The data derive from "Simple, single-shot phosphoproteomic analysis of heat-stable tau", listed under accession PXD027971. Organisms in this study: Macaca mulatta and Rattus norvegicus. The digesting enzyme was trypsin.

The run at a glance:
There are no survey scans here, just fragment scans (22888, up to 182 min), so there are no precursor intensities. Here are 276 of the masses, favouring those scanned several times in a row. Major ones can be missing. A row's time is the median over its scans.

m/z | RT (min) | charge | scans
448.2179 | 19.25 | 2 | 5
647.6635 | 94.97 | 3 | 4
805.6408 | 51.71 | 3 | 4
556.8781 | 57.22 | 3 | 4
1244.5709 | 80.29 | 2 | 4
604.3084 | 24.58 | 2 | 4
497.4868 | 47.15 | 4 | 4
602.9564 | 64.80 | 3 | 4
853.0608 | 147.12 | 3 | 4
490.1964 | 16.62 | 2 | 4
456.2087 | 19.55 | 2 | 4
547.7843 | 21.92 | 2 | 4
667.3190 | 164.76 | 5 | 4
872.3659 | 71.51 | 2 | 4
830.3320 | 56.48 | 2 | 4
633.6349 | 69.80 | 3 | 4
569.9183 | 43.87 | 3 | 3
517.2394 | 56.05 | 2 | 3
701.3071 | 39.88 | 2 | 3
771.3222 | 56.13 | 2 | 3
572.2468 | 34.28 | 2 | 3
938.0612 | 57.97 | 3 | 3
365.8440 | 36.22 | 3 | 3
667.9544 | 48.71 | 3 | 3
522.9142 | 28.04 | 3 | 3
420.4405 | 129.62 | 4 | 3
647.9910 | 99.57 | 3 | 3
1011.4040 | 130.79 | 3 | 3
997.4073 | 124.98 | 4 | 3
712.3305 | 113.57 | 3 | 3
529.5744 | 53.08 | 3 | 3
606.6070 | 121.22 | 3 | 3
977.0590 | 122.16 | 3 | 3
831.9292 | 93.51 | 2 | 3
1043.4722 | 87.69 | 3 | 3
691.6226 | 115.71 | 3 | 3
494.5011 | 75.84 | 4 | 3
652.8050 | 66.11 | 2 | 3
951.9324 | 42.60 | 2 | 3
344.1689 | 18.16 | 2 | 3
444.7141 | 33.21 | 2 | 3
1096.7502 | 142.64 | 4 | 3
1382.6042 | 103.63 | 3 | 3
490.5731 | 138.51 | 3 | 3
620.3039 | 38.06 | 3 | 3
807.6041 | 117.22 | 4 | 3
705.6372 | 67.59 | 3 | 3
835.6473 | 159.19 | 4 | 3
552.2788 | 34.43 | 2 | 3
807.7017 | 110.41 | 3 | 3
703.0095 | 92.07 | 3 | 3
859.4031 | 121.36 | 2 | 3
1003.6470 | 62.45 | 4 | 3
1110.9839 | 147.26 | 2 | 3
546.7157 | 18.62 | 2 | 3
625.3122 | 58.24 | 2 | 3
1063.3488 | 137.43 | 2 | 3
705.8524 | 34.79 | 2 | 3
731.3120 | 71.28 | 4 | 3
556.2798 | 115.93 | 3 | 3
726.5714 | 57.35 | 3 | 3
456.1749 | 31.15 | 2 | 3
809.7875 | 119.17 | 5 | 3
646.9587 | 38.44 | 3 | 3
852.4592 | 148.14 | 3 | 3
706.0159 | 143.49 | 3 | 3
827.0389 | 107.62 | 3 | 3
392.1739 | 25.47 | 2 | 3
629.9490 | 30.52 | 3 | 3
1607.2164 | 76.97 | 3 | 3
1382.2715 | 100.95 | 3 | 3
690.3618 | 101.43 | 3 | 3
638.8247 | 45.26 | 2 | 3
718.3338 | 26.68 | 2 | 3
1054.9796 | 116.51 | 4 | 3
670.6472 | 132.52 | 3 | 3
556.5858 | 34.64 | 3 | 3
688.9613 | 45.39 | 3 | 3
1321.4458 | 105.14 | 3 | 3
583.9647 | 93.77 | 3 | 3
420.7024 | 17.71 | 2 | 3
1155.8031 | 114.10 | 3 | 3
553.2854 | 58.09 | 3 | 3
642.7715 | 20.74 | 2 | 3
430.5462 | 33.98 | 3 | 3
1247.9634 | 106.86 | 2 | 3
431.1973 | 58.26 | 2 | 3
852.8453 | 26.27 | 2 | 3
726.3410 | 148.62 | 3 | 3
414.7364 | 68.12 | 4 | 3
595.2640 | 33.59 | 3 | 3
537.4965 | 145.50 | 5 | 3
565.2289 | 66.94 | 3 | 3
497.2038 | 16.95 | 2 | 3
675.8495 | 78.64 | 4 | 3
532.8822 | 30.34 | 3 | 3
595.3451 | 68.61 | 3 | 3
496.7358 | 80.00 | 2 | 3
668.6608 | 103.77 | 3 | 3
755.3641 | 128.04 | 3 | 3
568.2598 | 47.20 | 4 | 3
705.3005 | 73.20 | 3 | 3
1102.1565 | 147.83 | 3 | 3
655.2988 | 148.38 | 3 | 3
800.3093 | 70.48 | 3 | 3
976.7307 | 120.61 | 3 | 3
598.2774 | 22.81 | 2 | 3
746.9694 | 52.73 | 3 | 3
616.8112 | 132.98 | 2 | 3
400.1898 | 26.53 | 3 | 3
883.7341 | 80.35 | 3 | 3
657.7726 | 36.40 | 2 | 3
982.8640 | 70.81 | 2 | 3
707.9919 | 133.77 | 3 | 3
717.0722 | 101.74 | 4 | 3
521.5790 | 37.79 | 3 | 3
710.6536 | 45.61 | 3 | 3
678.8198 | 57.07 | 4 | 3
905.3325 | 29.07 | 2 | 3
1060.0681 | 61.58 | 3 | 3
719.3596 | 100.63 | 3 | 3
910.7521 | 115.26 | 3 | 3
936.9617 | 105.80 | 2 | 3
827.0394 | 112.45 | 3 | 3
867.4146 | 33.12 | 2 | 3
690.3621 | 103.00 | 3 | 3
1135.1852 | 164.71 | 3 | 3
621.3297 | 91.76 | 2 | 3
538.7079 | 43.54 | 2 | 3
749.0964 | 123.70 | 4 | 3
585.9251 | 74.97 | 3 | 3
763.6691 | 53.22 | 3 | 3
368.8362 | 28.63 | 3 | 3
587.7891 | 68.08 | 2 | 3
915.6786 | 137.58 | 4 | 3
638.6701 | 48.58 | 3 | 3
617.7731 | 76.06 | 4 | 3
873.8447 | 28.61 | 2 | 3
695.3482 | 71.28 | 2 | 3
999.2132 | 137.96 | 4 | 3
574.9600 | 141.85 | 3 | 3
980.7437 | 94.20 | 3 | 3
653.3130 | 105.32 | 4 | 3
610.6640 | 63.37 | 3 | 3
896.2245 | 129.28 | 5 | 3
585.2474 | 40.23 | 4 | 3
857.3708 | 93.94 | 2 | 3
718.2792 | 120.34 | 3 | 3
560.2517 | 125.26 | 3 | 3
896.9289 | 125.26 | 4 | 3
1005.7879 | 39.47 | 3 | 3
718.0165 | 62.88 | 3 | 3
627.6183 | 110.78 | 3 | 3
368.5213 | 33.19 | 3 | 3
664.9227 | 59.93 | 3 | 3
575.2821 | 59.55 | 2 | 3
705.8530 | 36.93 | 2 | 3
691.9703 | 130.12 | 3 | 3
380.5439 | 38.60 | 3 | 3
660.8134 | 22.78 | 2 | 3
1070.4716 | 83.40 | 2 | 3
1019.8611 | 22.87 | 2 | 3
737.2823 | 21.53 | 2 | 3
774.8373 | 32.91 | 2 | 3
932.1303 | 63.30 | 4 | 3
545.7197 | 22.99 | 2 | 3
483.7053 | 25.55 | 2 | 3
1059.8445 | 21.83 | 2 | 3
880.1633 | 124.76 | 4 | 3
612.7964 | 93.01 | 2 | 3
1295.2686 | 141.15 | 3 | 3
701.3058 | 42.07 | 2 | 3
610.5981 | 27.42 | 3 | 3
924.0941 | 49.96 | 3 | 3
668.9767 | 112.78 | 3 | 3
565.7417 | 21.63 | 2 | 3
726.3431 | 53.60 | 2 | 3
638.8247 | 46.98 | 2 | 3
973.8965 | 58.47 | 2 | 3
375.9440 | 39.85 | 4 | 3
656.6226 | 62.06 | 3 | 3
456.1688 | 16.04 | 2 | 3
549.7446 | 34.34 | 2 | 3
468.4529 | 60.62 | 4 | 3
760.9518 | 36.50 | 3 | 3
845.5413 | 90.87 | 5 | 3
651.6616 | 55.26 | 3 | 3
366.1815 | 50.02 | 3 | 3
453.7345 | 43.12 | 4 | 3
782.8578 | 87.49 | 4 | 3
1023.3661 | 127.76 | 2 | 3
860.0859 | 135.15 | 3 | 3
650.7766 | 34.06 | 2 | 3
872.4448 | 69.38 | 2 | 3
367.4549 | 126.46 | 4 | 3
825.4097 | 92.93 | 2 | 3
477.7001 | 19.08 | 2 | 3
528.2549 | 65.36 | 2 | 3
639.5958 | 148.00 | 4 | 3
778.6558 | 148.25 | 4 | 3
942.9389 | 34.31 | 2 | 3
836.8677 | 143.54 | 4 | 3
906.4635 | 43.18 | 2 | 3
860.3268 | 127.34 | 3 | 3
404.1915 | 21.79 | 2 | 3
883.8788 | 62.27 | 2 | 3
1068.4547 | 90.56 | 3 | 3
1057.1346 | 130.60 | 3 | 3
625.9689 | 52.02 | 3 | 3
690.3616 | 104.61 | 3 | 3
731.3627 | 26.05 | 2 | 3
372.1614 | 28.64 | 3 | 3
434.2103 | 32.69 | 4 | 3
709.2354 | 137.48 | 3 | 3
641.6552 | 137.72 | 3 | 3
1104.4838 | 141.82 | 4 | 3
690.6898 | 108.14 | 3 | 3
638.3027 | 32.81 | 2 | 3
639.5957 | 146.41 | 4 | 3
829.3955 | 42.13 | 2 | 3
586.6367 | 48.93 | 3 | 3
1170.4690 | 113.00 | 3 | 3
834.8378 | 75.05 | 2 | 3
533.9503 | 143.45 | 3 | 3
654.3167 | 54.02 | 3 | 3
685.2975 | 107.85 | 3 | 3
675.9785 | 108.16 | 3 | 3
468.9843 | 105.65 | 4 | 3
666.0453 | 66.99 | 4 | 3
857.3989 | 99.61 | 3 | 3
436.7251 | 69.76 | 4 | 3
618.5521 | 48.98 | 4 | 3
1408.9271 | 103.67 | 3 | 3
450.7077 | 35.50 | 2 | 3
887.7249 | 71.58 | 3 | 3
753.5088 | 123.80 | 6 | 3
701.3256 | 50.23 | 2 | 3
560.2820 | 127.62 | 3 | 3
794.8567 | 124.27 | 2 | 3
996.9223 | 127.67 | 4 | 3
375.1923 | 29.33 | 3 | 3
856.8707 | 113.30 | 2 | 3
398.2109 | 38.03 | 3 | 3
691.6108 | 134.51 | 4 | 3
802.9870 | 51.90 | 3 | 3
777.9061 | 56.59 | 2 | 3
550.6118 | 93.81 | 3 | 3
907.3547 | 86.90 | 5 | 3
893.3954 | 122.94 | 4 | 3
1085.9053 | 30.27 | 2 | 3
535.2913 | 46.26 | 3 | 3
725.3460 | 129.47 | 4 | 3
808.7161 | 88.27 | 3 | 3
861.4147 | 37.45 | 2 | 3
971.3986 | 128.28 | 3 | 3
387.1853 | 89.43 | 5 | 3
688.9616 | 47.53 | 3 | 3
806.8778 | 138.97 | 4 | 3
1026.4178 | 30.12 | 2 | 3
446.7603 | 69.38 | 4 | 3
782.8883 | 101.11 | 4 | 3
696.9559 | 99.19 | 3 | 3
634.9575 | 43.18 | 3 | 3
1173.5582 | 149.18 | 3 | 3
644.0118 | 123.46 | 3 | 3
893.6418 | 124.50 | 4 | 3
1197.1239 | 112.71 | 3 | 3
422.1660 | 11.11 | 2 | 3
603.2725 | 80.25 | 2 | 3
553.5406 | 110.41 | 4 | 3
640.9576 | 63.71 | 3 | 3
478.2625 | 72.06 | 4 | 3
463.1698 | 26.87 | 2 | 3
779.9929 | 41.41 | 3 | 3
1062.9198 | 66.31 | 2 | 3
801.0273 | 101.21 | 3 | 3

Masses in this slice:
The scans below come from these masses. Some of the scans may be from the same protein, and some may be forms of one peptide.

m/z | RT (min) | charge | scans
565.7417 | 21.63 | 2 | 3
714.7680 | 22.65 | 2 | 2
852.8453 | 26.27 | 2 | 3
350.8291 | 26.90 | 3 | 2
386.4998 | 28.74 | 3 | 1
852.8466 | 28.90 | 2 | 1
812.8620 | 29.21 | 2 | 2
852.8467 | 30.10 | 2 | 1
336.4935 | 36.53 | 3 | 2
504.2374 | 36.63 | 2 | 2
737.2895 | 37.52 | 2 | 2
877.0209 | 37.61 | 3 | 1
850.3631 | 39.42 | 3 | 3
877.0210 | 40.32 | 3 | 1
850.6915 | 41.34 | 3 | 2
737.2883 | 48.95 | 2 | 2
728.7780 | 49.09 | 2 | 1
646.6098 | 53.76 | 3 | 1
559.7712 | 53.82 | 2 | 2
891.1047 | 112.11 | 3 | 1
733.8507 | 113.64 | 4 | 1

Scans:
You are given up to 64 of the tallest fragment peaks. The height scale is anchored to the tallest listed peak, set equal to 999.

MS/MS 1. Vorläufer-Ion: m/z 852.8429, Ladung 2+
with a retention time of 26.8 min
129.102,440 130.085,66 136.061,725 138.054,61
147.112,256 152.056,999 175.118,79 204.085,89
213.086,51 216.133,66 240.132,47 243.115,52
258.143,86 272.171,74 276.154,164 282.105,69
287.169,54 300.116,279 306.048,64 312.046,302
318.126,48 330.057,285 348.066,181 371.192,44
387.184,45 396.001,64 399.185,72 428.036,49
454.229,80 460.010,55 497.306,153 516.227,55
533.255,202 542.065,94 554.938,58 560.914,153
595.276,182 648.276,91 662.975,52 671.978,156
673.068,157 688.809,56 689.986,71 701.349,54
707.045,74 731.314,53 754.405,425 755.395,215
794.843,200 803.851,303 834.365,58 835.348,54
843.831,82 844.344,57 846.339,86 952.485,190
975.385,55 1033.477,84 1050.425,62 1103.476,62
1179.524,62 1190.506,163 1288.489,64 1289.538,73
Potential peptides: {"ETSVSKEDT[+79.9663]DQEEK": "98%"}
Fragment matches: 147.112 (y1) | 276.154 (y2) | 533.255 (y4) | 648.276 (y5) | 1288.489 (y10) | 318.126 (b3) | 129.102 (y1-H2O) | 130.085 (y1-NH3) | 258.143 (y2-H2O) | 387.184 (y3-H2O) | 516.227 (y4-NH3) | 731.314 (y6-H3PO4) | 846.339 (y7-H3PO4) | 975.385 (y8-H3PO4) | 1103.476 (y9-H3PO4) | 1190.506 (y10-H3PO4) | 688.809 (y12-H3PO4++) | 213.086 (b2-H2O) | 300.116 (b3-H2O) | 399.185 (b4-H2O) | 803.851 (prec-H3PO4++) | 843.831 (prec-H2O++)

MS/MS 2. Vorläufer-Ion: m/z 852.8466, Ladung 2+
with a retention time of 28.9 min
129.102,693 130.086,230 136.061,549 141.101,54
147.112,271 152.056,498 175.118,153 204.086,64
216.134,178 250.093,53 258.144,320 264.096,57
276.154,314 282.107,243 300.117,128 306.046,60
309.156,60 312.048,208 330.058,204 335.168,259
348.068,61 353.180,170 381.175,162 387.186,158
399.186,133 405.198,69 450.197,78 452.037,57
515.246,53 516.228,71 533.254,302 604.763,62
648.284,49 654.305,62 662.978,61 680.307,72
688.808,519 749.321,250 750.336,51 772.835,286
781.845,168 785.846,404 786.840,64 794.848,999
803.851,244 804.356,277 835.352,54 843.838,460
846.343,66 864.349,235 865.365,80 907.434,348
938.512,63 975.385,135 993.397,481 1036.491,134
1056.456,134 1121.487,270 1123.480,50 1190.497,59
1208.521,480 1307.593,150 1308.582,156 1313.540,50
The same precursor as scan 1, but 2 min later. A modification may sit on another residue here, which would move the fragments between the two sites. Shared peaks include scan 1's y1, y2, y4 and y5.
Potential peptides: {"ETS[+79.9663]VSKEDTDQEEK": "90%", "ET[+79.9663]SVSKEDTDQEEK": "5%"}
Fragment matches (first sequence): 147.112 (y1) | 276.154 (y2) | 405.198 (y3) | 533.254 (y4) | 648.284 (y5) | 749.321 (y6) | 864.349 (y7) | 993.397 (y8) | 1121.487 (y9) | 1208.521 (y10) | 604.763 (y10++) | 1307.593 (y11) | 654.305 (y11++) | 129.102 (y1-H2O) | 130.086 (y1-NH3) | 258.144 (y2-H2O) | 387.186 (y3-H2O) | 515.246 (y4-H2O) | 516.228 (y4-NH3) | 846.343 (y7-H2O) | 975.385 (y8-H2O) | 1190.497 (y10-H2O) | 688.808 (y12-H3PO4++) | 300.117 (b3-H3PO4) | 399.186 (b4-H3PO4) | 803.851 (prec-H3PO4++) | 843.838 (prec-H2O++) | 216.134 (internal SK) | 804.356 (prec-H3PO4++ isotope)

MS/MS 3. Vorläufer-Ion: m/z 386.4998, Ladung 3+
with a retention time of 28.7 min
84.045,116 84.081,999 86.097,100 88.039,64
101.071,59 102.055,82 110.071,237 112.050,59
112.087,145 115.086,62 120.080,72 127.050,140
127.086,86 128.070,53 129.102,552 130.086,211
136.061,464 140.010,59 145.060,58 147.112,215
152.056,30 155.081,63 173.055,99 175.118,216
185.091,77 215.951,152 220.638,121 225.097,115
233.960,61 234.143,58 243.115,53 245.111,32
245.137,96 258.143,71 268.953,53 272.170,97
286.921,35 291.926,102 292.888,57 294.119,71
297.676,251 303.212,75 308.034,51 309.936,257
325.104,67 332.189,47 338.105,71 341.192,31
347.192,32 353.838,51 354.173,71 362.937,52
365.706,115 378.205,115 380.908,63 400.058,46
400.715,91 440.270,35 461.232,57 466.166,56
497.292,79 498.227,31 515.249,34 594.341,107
Potential peptides: {"GDSHS[+79.9663]PGHKR": "95%", "GDS[+79.9663]HSPGHKR": "5%"}
Fragment matches (first sequence): 175.118 (y1) | 303.212 (y2) | 440.270 (y3) | 220.638 (y3++) | 497.292 (y4) | 594.341 (y5) | 297.676 (y5++) | 173.055 (b2) | 332.189 (y6-H3PO4++) | 400.715 (y7-H3PO4++) | 466.166 (b5-H3PO4) | 145.060 (a2) | 353.838 (prec-H3PO4+++) | 84.081 (immonium K-NH3) | 88.039 (immonium D) | 110.071 (immonium H) | 112.087 (immonium R-NH3)

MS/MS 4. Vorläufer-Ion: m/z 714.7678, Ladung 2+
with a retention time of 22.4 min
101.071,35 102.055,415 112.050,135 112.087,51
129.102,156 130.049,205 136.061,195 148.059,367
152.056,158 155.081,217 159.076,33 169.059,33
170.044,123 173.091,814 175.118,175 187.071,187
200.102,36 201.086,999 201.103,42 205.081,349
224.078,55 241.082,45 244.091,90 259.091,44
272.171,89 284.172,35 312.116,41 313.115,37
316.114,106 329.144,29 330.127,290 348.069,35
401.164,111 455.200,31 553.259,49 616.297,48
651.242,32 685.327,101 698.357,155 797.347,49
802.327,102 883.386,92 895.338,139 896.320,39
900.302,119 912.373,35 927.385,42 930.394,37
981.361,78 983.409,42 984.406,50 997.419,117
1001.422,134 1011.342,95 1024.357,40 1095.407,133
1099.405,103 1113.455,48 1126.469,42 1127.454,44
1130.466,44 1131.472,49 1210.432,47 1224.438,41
Potential peptides: {"AEEAQRT[+79.9663]DNEGE": "99%"}
Fragment matches: 148.059 (y1) | 205.081 (y2) | 900.302 (y7) | 1099.405 (y9) | 201.086 (b2) | 330.127 (b3) | 401.164 (b4) | 685.327 (b6) | 981.361 (b8) | 1095.407 (b9) | 1224.438 (b10) | 130.049 (y1-H2O) | 187.071 (y2-H2O) | 316.114 (y3-H2O) | 802.327 (y7-H3PO4) | 930.394 (y8-H3PO4) | 1011.342 (y8-NH3) | 1001.422 (y9-H3PO4) | 1130.466 (y10-H3PO4) | 1210.432 (y10-H2O) | 312.116 (b3-H2O) | 883.386 (b8-H3PO4) | 997.419 (b9-H3PO4) | 1126.469 (b10-H3PO4) | 173.091 (a2) | 200.102 (internal AQ) | 241.082 (internal EE-H2O) | 244.091 (internal NE) | 259.091 (internal EE) | 329.144 (internal EAQ) | 101.071 (immonium Q) | 102.055 (immonium E) | 112.087 (immonium R-NH3) | 1131.472 (y10-H3PO4 isotope)

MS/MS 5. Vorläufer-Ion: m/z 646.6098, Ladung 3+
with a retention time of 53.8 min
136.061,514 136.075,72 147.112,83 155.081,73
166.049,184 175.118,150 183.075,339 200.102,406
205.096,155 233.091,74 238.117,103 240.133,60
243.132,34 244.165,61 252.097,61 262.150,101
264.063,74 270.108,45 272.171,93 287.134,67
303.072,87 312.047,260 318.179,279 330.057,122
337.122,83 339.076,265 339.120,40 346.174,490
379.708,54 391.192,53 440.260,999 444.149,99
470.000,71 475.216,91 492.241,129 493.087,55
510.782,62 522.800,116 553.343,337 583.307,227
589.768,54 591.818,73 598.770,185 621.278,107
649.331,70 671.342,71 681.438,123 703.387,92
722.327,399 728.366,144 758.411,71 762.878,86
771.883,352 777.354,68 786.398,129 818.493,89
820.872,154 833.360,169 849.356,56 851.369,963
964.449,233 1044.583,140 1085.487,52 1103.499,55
Potential peptides: {"AQSGTDS[+79.9663]S[+79.9663]PEHKIPAPR": "65%", "AQSGT[+79.9663]DSS[+79.9663]PEHKIPAPR": "25%", "AQSGT[+79.9663]DS[+79.9663]SPEHKIPAPR": "10%"}
Fragment matches (first sequence): 175.118 (y1) | 272.171 (y2) | 440.260 (y4) | 553.343 (y5) | 681.438 (y6) | 818.493 (y7) | 1044.583 (y9) | 522.800 (y9++) | 200.102 (b2) | 287.134 (b3) | 777.354 (y14-H3PO4++) | 820.872 (y15-H3PO4++) | 183.075 (b2-NH3) | 270.108 (b3-NH3) | 833.360 (b16-H3PO4++)

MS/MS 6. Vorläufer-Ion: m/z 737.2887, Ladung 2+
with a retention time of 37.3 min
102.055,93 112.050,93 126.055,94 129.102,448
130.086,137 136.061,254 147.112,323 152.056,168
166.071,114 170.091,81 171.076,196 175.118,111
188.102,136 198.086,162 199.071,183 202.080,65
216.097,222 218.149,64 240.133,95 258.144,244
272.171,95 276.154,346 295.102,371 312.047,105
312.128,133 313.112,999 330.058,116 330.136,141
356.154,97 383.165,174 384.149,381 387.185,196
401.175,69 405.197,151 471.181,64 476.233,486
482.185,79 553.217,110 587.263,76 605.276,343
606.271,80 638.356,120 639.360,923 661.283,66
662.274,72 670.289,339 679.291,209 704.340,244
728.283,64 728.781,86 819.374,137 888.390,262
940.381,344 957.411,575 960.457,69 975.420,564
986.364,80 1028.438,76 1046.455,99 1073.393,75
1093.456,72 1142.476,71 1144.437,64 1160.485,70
Potential peptides: {"QSNASS[+79.9663]DVEAEEK": "99%"}
Fragment matches: 147.112 (y1) | 276.154 (y2) | 405.197 (y3) | 476.233 (y4) | 605.276 (y5) | 704.340 (y6) | 819.374 (y7) | 986.364 (y8) | 1073.393 (y9) | 1144.437 (y10) | 216.097 (b2) | 330.136 (b3) | 401.175 (b4) | 129.102 (y1-H2O) | 130.086 (y1-NH3) | 258.144 (y2-H2O) | 387.185 (y3-H2O) | 587.263 (y5-H2O) | 888.390 (y8-H3PO4) | 975.420 (y9-H3PO4) | 1046.455 (y10-H3PO4) | 1160.485 (y11-H3PO4) | 198.086 (b2-H2O) | 199.071 (b2-NH3) | 312.128 (b3-H2O) | 313.112 (b3-NH3) | 383.165 (b4-H2O) | 384.149 (b4-NH3) | 471.181 (b5-NH3) | 188.102 (a2) | 728.283 (prec-H2O++) | 728.781 (prec-NH3++) | 202.080 (internal SN) | 102.055 (immonium E)

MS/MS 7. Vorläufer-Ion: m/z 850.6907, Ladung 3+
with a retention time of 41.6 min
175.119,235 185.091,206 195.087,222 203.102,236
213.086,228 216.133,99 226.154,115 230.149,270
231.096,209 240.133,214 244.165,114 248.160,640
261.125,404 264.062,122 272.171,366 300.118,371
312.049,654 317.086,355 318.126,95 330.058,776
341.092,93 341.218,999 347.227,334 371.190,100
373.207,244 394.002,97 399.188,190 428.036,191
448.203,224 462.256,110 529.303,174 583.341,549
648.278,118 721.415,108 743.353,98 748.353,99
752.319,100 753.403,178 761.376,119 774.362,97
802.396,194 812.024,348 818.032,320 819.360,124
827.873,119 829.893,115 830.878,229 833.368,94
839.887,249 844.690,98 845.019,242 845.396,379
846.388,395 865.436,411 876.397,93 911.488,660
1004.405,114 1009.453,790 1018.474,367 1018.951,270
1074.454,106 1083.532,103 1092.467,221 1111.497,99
Potential peptides: {"ETSVSKEDTDQEEKAS[+79.9663]NEDVTK via the M+1 peak": "50%", "ETSVSKEDTDQ[+0.9840]EEKAS[+79.9663]NEDVTK": "25%", "ETSVSKEDTDQEEKAS[+79.9663]N[+0.9840]EDVTK": "15%"}
Fragment matches (first sequence): 248.160 (y2) | 347.227 (y3) | 462.256 (y4) | 231.096 (b2) | 318.126 (b3) | 761.376 (b7) | 876.397 (b8) | 1092.467 (b10) | 230.149 (y2-H2O) | 774.362 (y7-H3PO4) | 845.396 (y8-H3PO4) | 213.086 (b2-H2O) | 300.118 (b3-H2O) | 399.188 (b4-H2O) | 743.353 (b7-H2O) | 1074.454 (b10-H2O) | 830.878 (b15-NH3++) | 203.102 (a2) | 844.690 (prec-NH3+++) | 845.019 (prec-NH3+++ isotope)

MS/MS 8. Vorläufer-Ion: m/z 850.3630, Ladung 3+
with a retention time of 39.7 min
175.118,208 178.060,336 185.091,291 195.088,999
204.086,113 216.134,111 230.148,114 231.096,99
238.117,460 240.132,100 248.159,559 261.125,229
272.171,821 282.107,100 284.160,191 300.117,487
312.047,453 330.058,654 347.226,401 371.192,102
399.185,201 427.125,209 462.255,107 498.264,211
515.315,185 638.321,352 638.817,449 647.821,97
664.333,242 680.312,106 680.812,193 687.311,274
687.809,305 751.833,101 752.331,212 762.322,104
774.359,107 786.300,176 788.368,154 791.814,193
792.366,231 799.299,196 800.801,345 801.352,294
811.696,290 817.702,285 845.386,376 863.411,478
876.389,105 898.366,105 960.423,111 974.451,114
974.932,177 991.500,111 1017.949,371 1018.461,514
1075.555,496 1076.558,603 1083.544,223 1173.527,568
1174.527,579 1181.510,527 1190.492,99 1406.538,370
Potential peptides: {"ETSVSKEDT[+79.9663]DQEEKASNEDVTK": "85%"}
Fragment matches: 248.159 (y2) | 347.226 (y3) | 462.255 (y4) | 792.366 (y7) | 863.411 (y8) | 991.500 (y9) | 231.096 (b2) | 876.389 (b8) | 230.148 (y2-H2O) | 774.359 (y7-H2O) | 845.386 (y8-H2O) | 680.312 (y12-H2O++) | 680.812 (y12-NH3++) | 1017.949 (y18-H3PO4++) | 300.117 (b3-H2O) | 399.185 (b4-H2O) | 817.702 (prec-H3PO4+++)

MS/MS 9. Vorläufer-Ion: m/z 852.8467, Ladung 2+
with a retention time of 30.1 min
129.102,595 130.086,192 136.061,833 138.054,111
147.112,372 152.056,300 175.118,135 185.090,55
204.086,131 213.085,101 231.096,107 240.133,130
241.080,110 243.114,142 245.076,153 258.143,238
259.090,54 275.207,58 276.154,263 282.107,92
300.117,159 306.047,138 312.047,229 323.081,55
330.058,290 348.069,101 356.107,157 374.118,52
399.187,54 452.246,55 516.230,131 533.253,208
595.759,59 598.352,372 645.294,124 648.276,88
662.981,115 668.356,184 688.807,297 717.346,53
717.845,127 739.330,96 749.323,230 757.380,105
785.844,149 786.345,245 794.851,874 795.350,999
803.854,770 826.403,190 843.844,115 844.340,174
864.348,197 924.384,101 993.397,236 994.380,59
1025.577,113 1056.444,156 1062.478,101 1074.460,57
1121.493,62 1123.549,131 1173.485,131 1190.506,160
The same precursor as scan 2. A modification may sit on another residue here, which would move the fragments between the two sites. Recurring here: that scan's y1, y2, y4, y5, y6, y7, y8 and y9.
Potential peptides: {"ETSVS[+79.9663]KEDTDQEEK": "99%"}
Fragment matches: 147.112 (y1) | 276.154 (y2) | 533.253 (y4) | 648.276 (y5) | 749.323 (y6) | 864.348 (y7) | 993.397 (y8) | 1121.493 (y9) | 231.096 (b2) | 129.102 (y1-H2O) | 130.086 (y1-NH3) | 258.143 (y2-H2O) | 516.230 (y4-NH3) | 1190.506 (y10-H3PO4) | 595.759 (y10-H3PO4++) | 645.294 (y11-H3PO4++) | 688.807 (y12-H3PO4++) | 739.330 (y13-H3PO4++) | 213.085 (b2-H2O) | 300.117 (b3-H2O) | 399.187 (b4-H2O) | 1074.460 (b10-H3PO4) | 803.854 (prec-H3PO4++) | 843.844 (prec-H2O++) | 844.340 (prec-H2O++ isotope)

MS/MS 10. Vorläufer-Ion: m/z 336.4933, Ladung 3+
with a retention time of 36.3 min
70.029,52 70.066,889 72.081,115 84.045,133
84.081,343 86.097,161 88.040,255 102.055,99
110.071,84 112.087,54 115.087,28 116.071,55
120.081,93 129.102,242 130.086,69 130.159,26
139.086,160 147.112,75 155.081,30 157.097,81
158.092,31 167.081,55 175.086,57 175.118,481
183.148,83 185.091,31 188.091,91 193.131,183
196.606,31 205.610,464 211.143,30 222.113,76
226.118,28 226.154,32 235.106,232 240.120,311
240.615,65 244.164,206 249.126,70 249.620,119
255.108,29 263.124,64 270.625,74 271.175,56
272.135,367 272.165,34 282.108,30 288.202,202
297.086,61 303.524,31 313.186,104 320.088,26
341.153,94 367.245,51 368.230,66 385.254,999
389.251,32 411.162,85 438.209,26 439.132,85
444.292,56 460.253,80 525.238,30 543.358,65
Potential peptides: {"DRS[+79.9663]PSPLR": "90%", "DRSPS[+79.9663]PLR": "5%"}
Fragment matches (first sequence): 175.118 (y1) | 288.202 (y2) | 385.254 (y3) | 193.131 (y3++) | 272.135 (b2) | 439.132 (b3) | 158.092 (y1-NH3) | 271.175 (y2-NH3) | 367.245 (y3-H2O) | 368.230 (y3-NH3) | 255.108 (b2-NH3) | 341.153 (b3-H3PO4) | 438.209 (b4-H3PO4) | 525.238 (b5-H3PO4) | 263.124 (b5-H3PO4++) | 88.040 (a1) | 157.097 (internal PS-CO) | 167.081 (internal PS-H2O) | 183.148 (internal PL-CO) | 185.091 (internal PS) | 211.143 (internal PL) | 70.066 (immonium P) | 86.097 (immonium L/I) | 112.087 (immonium R-NH3)

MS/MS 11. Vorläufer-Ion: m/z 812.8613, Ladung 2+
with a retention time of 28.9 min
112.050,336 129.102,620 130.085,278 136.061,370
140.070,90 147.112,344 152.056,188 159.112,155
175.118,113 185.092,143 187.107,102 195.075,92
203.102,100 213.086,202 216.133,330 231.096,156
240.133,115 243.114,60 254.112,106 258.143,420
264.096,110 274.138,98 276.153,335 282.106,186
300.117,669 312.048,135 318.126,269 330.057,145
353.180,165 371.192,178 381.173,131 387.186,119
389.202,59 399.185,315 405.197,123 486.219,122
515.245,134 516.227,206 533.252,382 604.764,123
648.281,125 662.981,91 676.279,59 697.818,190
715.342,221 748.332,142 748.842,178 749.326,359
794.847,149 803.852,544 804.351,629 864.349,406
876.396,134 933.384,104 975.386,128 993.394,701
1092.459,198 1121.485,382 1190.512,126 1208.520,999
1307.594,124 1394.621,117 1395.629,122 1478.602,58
Compared with scan 1, this peptide measures about 79.96 Da lighter. The peaks in common include that scan's b3, y1, y2, y4 and y5. Moved by the same mass: scan 1's y10 to 1208.520.
Potential peptides: {"ETSVSKEDTDQEEK": "99%"}
Fragment matches: 147.112 (y1) | 276.153 (y2) | 405.197 (y3) | 533.252 (y4) | 648.281 (y5) | 749.326 (y6) | 864.349 (y7) | 993.394 (y8) | 1121.485 (y9) | 1208.520 (y10) | 604.764 (y10++) | 1307.594 (y11) | 1394.621 (y12) | 697.818 (y12++) | 748.332 (y13++) | 231.096 (b2) | 318.126 (b3) | 876.396 (b8) | 1092.459 (b10) | 1478.602 (b13) | 129.102 (y1-H2O) | 130.085 (y1-NH3) | 258.143 (y2-H2O) | 387.186 (y3-H2O) | 515.245 (y4-H2O) | 516.227 (y4-NH3) | 975.386 (y8-H2O) | 1190.512 (y10-H2O) | 213.086 (b2-H2O) | 300.117 (b3-H2O) | 399.185 (b4-H2O) | 486.219 (b5-H2O) | 203.102 (a2) | 803.852 (prec-H2O++) | 804.351 (prec-NH3++) | 159.112 (internal SV-CO) | 187.107 (internal SV) | 216.133 (internal SK) | 274.138 (internal SVS) | 1395.629 (y12 isotope)

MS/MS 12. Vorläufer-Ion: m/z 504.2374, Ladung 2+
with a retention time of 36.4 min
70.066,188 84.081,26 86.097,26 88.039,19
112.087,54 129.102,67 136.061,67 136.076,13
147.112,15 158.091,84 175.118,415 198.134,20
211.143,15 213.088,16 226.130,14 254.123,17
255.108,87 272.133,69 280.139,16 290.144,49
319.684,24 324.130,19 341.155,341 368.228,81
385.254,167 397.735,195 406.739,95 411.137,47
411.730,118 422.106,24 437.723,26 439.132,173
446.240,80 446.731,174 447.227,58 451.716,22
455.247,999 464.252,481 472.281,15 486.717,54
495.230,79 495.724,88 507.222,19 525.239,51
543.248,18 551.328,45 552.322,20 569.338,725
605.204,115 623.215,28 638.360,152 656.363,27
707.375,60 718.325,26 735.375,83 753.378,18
The same neutral mass as scan 10, at another charge and at about the same time. The peaks in common include that scan's b2, b3, y1 and y3.
Potential peptides: {"DRS[+79.9663]PSPLR": "99%"}
Fragment matches: 175.118 (y1) | 385.254 (y3) | 472.281 (y4) | 569.338 (y5) | 272.133 (b2) | 439.132 (b3) | 623.215 (b5) | 158.091 (y1-NH3) | 368.228 (y3-NH3) | 551.328 (y5-H2O) | 638.360 (y6-H3PO4) | 718.325 (y6-H2O) | 319.684 (y6-H3PO4++) | 397.735 (y7-H3PO4++) | 254.123 (b2-H2O) | 255.108 (b2-NH3) | 341.155 (b3-H3PO4) | 422.106 (b3-NH3) | 525.239 (b5-H3PO4) | 605.204 (b5-H2O) | 735.375 (b7-H3PO4) | 88.039 (a1) | 411.137 (a3) | 455.247 (prec-H3PO4++) | 495.230 (prec-H2O++) | 495.724 (prec-NH3++) | 211.143 (internal PL) | 70.066 (immonium P) | 86.097 (immonium L/I) | 112.087 (immonium R-NH3)

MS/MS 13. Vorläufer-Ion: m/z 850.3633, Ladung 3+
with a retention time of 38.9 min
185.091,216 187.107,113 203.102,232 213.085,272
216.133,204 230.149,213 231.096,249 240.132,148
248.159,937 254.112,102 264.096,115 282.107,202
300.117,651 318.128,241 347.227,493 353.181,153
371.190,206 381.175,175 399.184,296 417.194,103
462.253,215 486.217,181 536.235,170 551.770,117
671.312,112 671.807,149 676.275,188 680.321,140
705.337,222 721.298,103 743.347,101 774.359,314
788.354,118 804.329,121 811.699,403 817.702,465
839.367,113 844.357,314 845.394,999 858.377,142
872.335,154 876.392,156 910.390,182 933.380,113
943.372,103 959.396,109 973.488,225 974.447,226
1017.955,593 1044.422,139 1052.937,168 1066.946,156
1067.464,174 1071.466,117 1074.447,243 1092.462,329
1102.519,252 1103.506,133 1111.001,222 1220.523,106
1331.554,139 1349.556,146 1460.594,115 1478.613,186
Same precursor as scan 8. A modification may sit on another residue here, which would move the fragments between the two sites. The peaks in common include that scan's b2, b8, y2, y3 and y4.
Potential peptides: {"ETSVSKEDTDQEEKAS[+79.9663]NEDVTK": "99%"}
Fragment matches: 248.159 (y2) | 347.227 (y3) | 462.253 (y4) | 705.337 (y6) | 872.335 (y7) | 943.372 (y8) | 1071.466 (y9) | 536.235 (y9++) | 1066.946 (y18++) | 231.096 (b2) | 318.128 (b3) | 417.194 (b4) | 876.392 (b8) | 1092.462 (b10) | 1220.523 (b11) | 1349.556 (b12) | 1478.613 (b13) | 839.367 (b15++) | 1044.422 (b18++) | 230.149 (y2-H2O) | 774.359 (y7-H3PO4) | 845.394 (y8-H3PO4) | 973.488 (y9-H3PO4) | 1102.519 (y10-H3PO4) | 551.770 (y10-H3PO4++) | 680.321 (y12-H3PO4++) | 788.354 (y14-H3PO4++) | 910.390 (y16-H3PO4++) | 974.447 (y17-H3PO4++) | 1017.955 (y18-H3PO4++) | 1111.001 (y20-H3PO4++) | 213.085 (b2-H2O) | 300.117 (b3-H2O) | 399.184 (b4-H2O) | 486.217 (b5-H2O) | 743.347 (b7-H2O) | 858.377 (b8-H2O) | 1074.447 (b10-H2O) | 1331.554 (b12-H2O) | 1460.594 (b13-H2O) | 1052.937 (b19-H3PO4++) | 203.102 (a2) | 817.702 (prec-H3PO4+++) | 844.357 (prec-H2O+++) | 187.107 (internal SV) | 216.133 (internal SK)

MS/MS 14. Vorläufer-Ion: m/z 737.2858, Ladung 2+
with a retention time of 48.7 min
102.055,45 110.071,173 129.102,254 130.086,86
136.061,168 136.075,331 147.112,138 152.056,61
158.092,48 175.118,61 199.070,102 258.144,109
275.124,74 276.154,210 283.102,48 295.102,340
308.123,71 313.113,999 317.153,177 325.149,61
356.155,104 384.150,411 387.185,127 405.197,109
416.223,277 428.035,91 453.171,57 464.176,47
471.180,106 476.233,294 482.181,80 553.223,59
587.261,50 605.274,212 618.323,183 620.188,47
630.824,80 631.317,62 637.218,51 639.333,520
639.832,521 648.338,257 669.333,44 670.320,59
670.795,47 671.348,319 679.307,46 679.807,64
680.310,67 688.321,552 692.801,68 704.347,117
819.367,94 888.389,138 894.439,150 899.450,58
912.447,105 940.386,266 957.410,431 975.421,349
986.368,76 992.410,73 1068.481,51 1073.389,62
Same precursor as scan 6, but 11 min later. The peaks in common include scan 6's y2, y3, y4, y5, y6, y7, y8 and y9.
Potential peptides: {"QSNASS[+79.9663]DVEAEEK": "90%"}
Fragment matches: 147.112 (y1) | 276.154 (y2) | 405.197 (y3) | 476.233 (y4) | 605.274 (y5) | 704.347 (y6) | 819.367 (y7) | 986.368 (y8) | 1073.389 (y9) | 129.102 (y1-H2O) | 130.086 (y1-NH3) | 258.144 (y2-H2O) | 387.185 (y3-H2O) | 587.261 (y5-H2O) | 888.389 (y8-H3PO4) | 975.421 (y9-H3PO4) | 199.070 (b2-NH3) | 313.113 (b3-NH3) | 384.150 (b4-NH3) | 471.180 (b5-NH3) | 102.055 (immonium E)

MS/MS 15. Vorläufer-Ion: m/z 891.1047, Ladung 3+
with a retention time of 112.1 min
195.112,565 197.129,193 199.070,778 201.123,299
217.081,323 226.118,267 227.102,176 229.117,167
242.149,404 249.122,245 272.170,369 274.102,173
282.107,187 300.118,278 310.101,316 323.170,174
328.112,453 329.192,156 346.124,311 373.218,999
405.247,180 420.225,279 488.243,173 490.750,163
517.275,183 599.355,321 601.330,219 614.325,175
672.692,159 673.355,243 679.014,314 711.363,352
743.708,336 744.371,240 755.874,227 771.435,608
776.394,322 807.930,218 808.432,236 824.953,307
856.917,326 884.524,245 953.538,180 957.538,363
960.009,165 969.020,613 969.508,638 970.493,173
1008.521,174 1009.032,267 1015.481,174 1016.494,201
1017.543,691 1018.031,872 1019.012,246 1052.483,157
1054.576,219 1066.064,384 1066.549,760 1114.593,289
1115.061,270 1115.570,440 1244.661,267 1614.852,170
Potential peptides: {"[+42.0106]-SSEPPPPPQPPTHQTS[+79.9663]IGLLDTPR": "85%"}
Fragment matches: 272.170 (y2) | 373.218 (y3) | 488.243 (y4) | 601.330 (y5) | 771.435 (y7) | 884.524 (y8) | 856.917 (y15++) | 1115.061 (y20++) | 217.081 (b2) | 346.124 (b3) | 953.538 (y9-H3PO4) | 1054.576 (y10-H3PO4) | 1614.852 (y15-H3PO4) | 807.930 (y15-H3PO4++) | 969.020 (y18-H3PO4++) | 1017.543 (y19-H3PO4++) | 1066.064 (y20-H3PO4++) | 1114.593 (y21-H3PO4++) | 199.070 (b2-H2O) | 328.112 (b3-H2O) | 195.112 (internal PP) | 201.123 (internal LD-CO) | 226.118 (internal PQ) | 227.102 (internal EP) | 229.117 (internal LD) | 323.170 (internal PPQ) | 420.225 (internal PPPQ) | 517.275 (internal PPPPQ) | 614.325 (internal PPPPPQ) | 808.432 (y15-H3PO4++ isotope) | 1115.570 (y20++ isotope)

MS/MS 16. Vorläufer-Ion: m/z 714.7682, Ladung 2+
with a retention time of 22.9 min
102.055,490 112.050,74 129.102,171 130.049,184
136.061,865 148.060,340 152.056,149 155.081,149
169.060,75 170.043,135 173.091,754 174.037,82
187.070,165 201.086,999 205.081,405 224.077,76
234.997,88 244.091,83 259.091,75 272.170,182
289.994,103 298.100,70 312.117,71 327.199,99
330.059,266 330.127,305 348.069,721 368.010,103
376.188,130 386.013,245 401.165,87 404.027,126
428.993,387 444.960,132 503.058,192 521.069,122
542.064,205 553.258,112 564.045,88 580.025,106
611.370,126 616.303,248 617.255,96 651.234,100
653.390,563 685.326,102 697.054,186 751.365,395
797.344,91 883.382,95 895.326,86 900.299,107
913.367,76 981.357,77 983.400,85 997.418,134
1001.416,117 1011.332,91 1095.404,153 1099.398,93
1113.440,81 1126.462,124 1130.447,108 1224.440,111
The same precursor as scan 4. Recurring here: that scan's b6, b8, b9, b10, y1, y2, y7 and y9.
Potential peptides: {"AEEAQRT[+79.9663]DNEGE": "99%"}
Fragment matches: 148.060 (y1) | 205.081 (y2) | 900.299 (y7) | 1099.398 (y9) | 201.086 (b2) | 330.127 (b3) | 401.165 (b4) | 685.326 (b6) | 981.357 (b8) | 1095.404 (b9) | 1224.440 (b10) | 130.049 (y1-H2O) | 187.070 (y2-H2O) | 1011.332 (y8-NH3) | 1001.416 (y9-H3PO4) | 312.117 (b3-H2O) | 883.382 (b8-H3PO4) | 997.418 (b9-H3PO4) | 1126.462 (b10-H3PO4) | 173.091 (a2) | 102.055 (immonium E)

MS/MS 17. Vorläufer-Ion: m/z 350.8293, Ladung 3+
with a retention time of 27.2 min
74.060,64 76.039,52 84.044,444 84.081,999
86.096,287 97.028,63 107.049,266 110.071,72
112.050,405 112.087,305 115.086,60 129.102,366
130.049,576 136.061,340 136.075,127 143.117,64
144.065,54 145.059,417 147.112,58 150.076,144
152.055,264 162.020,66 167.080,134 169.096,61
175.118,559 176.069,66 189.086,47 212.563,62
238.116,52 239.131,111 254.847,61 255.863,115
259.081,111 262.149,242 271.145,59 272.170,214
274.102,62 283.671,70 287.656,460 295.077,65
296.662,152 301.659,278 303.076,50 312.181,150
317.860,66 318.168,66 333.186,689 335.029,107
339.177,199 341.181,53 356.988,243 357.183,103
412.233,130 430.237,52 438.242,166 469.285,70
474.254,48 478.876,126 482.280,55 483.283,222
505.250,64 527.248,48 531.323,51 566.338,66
Potential peptides: {"ERAPS[+79.9663]PASR": "99%"}
Fragment matches: 175.118 (y1) | 262.149 (y2) | 333.186 (y3) | 430.237 (y4) | 357.183 (b3) | 339.177 (b3-H2O) | 318.168 (prec-H3PO4+++) | 84.044 (immonium E-H2O) | 112.087 (immonium R-NH3)

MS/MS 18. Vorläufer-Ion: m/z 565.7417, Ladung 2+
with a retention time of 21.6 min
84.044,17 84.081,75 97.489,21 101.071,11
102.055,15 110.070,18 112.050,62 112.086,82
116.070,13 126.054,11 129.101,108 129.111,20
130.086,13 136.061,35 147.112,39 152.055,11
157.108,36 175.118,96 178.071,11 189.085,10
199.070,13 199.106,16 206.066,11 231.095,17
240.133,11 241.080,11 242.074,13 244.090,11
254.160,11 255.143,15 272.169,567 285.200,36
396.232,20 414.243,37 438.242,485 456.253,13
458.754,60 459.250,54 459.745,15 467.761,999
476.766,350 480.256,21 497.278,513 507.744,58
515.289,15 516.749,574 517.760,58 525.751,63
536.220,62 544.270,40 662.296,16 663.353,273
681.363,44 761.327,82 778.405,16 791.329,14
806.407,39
Potential peptides: {"RKET[+79.9663]PS[+79.9663]PR": "99%"}
Fragment matches: 175.118 (y1) | 272.169 (y2) | 536.220 (y4) | 285.200 (b2) | 414.243 (b3) | 157.108 (y1-H2O) | 254.160 (y2-H2O) | 255.143 (y2-NH3) | 438.242 (y4-H3PO4) | 396.232 (b3-H2O) | 497.278 (b4-H3PO4) | 761.327 (b6-H3PO4) | 129.111 (a1) | 516.749 (prec-H3PO4++) | 84.044 (immonium E-H2O) | 84.081 (immonium K-NH3) | 102.055 (immonium E) | 112.086 (immonium R-NH3)

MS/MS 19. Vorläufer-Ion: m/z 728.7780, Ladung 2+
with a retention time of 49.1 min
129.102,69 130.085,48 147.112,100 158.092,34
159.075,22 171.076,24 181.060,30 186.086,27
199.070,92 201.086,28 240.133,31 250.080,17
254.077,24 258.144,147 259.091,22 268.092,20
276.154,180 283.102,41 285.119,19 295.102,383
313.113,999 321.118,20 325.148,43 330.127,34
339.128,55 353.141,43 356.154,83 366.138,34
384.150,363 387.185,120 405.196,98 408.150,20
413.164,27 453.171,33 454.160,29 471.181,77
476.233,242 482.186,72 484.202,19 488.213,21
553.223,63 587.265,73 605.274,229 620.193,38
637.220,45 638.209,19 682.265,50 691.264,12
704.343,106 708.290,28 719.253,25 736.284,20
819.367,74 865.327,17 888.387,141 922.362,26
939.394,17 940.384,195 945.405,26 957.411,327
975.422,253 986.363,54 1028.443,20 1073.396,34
Against scan 14, the neutral mass is about 17.02 Da lighter. The peaks in common include scan 14's y2, y3, y4, y5, y6, y7, y8 and y9.
Potential peptides: {"[-17.0265]-QSNASS[+79.9663]DVEAEEK": "99%"}
Fragment matches: 147.112 (y1) | 276.154 (y2) | 405.196 (y3) | 476.233 (y4) | 605.274 (y5) | 704.343 (y6) | 819.367 (y7) | 986.363 (y8) | 1073.396 (y9) | 199.070 (b2) | 313.113 (b3) | 384.150 (b4) | 471.181 (b5) | 129.102 (y1-H2O) | 130.085 (y1-NH3) | 258.144 (y2-H2O) | 387.185 (y3-H2O) | 587.265 (y5-H2O) | 888.387 (y8-H3PO4) | 975.422 (y9-H3PO4) | 488.213 (y9-H3PO4++) | 181.060 (b2-H2O) | 295.102 (b3-H2O) | 366.138 (b4-H2O) | 453.171 (b5-H2O) | 171.076 (a2) | 285.119 (a3) | 356.154 (a4) | 158.092 (internal NA-CO) | 159.075 (internal AS) | 186.086 (internal NA) | 201.086 (internal EA) | 259.091 (internal EE) | 330.127 (internal EAE)

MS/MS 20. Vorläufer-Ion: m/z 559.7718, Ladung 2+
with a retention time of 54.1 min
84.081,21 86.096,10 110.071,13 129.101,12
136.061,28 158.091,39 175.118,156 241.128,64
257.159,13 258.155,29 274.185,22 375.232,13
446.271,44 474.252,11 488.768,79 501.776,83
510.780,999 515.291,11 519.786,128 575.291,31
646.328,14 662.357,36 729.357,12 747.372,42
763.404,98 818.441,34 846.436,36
Potential peptides: {"TRTFS[+79.9663]ATVR": "98%"}
Fragment matches: 175.118 (y1) | 274.185 (y2) | 375.232 (y3) | 446.271 (y4) | 258.155 (b2) | 158.091 (y1-NH3) | 257.159 (y2-NH3) | 515.291 (y5-H3PO4) | 662.357 (y6-H3PO4) | 763.404 (y7-H3PO4) | 241.128 (b2-NH3) | 575.291 (b5-H3PO4) | 646.328 (b6-H3PO4) | 747.372 (b7-H3PO4) | 846.436 (b8-H3PO4) | 510.780 (prec-H3PO4++)

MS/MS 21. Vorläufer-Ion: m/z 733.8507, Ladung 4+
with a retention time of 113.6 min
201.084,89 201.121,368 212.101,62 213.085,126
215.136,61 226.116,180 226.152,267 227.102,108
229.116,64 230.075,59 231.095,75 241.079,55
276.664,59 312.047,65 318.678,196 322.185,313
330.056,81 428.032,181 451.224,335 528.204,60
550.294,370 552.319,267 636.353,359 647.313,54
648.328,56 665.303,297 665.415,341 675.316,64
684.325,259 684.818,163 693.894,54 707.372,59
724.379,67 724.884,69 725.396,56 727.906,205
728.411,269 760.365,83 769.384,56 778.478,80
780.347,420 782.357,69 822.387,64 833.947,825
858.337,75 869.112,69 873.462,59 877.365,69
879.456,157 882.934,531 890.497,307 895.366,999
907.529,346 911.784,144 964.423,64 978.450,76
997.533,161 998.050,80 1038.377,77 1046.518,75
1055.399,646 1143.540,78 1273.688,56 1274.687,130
Potential peptides: {"VARPQILEPRPQS[+79.9663]PDLC[+57.0215]DDDVEFR": "90%"}
Fragment matches: 322.185 (y2) | 451.224 (y3) | 226.116 (y3++) | 550.294 (y4) | 780.347 (y6) | 895.366 (y7) | 1055.399 (y8) | 528.204 (y8++) | 552.319 (b5) | 276.664 (b5++) | 778.478 (b7) | 907.529 (b8) | 882.934 (b15++) | 647.313 (y5-H2O) | 877.365 (y7-H2O) | 1038.377 (y8-NH3) | 964.423 (y16-H3PO4++) | 890.497 (b8-NH3) | 727.906 (b13-H3PO4++) | 833.947 (b15-H3PO4++) | 201.121 (internal DL-CO) | 213.085 (internal PD) | 227.102 (internal EP) | 229.116 (internal DL) | 728.411 (b13-H3PO4++ isotope)

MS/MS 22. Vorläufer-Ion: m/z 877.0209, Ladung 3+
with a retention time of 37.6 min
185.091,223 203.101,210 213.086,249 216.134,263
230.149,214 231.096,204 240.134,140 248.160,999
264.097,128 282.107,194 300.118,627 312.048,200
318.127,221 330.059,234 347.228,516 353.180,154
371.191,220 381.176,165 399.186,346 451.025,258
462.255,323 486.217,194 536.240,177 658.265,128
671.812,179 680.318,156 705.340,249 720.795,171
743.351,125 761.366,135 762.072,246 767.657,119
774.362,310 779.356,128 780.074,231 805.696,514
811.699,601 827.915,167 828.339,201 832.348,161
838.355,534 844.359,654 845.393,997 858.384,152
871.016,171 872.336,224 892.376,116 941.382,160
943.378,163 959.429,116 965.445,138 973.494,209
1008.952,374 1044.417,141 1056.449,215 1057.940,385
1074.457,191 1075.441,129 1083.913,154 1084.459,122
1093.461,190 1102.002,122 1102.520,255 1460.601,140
Against scan 13, this peptide measures about 79.97 Da heavier. The peaks in common include that scan's b3, y2, y3, y4, y6, y7, y8 and y9++.
Potential peptides: {"ETSVSKEDT[+79.9663]DQEEKAS[+79.9663]NEDVTK": "95%"}
Fragment matches: 248.160 (y2) | 347.228 (y3) | 462.255 (y4) | 705.340 (y6) | 872.336 (y7) | 943.378 (y8) | 536.240 (y9++) | 231.096 (b2) | 318.127 (b3) | 761.366 (b7) | 230.149 (y2-H2O) | 774.362 (y7-H3PO4) | 845.393 (y8-H3PO4) | 973.494 (y9-H3PO4) | 680.318 (y12-H3PO4++) | 720.795 (y12-NH3++) | 828.339 (y14-H3PO4++) | 1057.940 (y18-H3PO4++) | 213.086 (b2-H2O) | 300.118 (b3-H2O) | 399.186 (b4-H2O) | 486.217 (b5-H2O) | 743.351 (b7-H2O) | 858.384 (b8-H2O) | 959.429 (b9-H3PO4) | 1074.457 (b10-H3PO4) | 1460.601 (b13-H3PO4) | 203.101 (a2) | 844.359 (prec-H3PO4+++) | 871.016 (prec-H2O+++) | 216.134 (internal SK)

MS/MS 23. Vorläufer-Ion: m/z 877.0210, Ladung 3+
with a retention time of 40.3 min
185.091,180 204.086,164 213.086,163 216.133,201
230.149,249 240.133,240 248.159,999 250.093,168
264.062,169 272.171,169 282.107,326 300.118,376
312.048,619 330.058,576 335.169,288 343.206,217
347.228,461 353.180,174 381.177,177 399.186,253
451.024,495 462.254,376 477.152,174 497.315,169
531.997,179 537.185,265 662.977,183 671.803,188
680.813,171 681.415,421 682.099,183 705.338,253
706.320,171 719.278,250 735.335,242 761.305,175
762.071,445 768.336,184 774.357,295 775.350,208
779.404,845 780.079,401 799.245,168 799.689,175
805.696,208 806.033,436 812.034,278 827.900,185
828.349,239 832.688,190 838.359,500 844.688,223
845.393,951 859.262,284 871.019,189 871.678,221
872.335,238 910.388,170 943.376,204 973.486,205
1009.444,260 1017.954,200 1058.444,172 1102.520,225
Potential peptides: {"ETS[+79.9663]VSKEDTDQEEKAS[+79.9663]NEDVTK": "50%", "ET[+79.9663]SVSKEDTDQEEKAS[+79.9663]NEDVTK": "40%", "ETSVS[+79.9663]KEDTDQEEKAS[+79.9663]NEDVTK": "5%"}
Fragment matches (first sequence): 248.159 (y2) | 347.228 (y3) | 462.254 (y4) | 705.338 (y6) | 872.335 (y7) | 943.376 (y8) | 230.149 (y2-H2O) | 774.357 (y7-H3PO4) | 845.393 (y8-H3PO4) | 973.486 (y9-H3PO4) | 910.388 (y16-H3PO4++) | 1017.954 (y18-H3PO4++) | 213.086 (b2-H2O) | 300.118 (b3-H3PO4) | 399.186 (b4-H3PO4) | 871.019 (prec-H2O+++)

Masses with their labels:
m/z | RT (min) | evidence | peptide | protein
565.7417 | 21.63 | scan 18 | RKET[+79.9663]PS[+79.9663]PR | Srrm2
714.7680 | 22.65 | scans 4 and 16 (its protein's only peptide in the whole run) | AEEAQRT[+79.9663]DNEGE | Hmgn3 (rests on one peptide)
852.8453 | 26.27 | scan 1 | ETSVSKEDT[+79.9663]DQEEK | Psip1
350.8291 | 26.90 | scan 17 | ERAPS[+79.9663]PASR | Srrm2
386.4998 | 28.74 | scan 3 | GDSHS[+79.9663]PGHKR (site uncertain) | Srrm2
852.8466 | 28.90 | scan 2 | ETS[+79.9663]VSKEDTDQEEK (site uncertain) | Psip1
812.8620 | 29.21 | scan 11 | ETSVSKEDTDQEEK | Psip1
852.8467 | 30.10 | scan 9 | ETSVS[+79.9663]KEDTDQEEK | Psip1
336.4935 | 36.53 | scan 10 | DRS[+79.9663]PSPLR (site uncertain) | Carhsp1
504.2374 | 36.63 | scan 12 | DRS[+79.9663]PSPLR | Carhsp1
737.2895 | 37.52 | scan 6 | QSNASS[+79.9663]DVEAEEK | Psip1
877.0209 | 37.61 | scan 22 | ETSVSKEDT[+79.9663]DQEEKAS[+79.9663]NEDVTK | Psip1
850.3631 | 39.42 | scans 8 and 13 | ETSVSKEDTDQEEKAS[+79.9663]NEDVTK | Psip1
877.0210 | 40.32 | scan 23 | ETS[+79.9663]VSKEDTDQEEKAS[+79.9663]NEDVTK (site uncertain) | Psip1
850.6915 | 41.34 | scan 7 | ETSVSKEDTDQEEKAS[+79.9663]NEDVTK via the M+1 peak (uncertain) | Psip1
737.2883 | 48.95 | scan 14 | QSNASS[+79.9663]DVEAEEK | Psip1
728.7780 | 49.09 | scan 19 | [-17.0265]-QSNASS[+79.9663]DVEAEEK | Psip1
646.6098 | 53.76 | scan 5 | AQSGTDS[+79.9663]S[+79.9663]PEHKIPAPR (site uncertain) | Srrm2
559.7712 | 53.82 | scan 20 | TRTFS[+79.9663]ATVR | Carhsp1
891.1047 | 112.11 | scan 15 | [+42.0106]-SSEPPPPPQPPTHQTS[+79.9663]IGLLDTPR | Carhsp1
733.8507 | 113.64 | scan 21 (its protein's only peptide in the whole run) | VARPQILEPRPQS[+79.9663]PDLC[+57.0215]DDDVEFR | Septin4 (rests on one peptide)

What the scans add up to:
- Scans 1, 2, 6, 7, 8, 9, 11, 13, 14, 19, 22 and 23: 3 peptides of PC4 and SFRS1-interacting protein (Psip1, Q812D1, Rattus norvegicus). These scans cover residues 101-135 of its 528 residues.
- Scans 3, 5, 17 and 18: 4 peptides of Serine/arginine repetitive matrix 2 (Srrm2, A0A8I6A2Y2, Rattus norvegicus). These scans cover residues 1573-1589, 2380-2388 and 2680-2697 of its 2707 residues.
- Scans 10, 12, 15 and 20: 3 peptides of Calcium-regulated heat stable protein 1 (Carhsp1, Q9WU49, Rattus norvegicus). These scans cover residues 2-25, 28-35 and 48-56 of its 147 residues.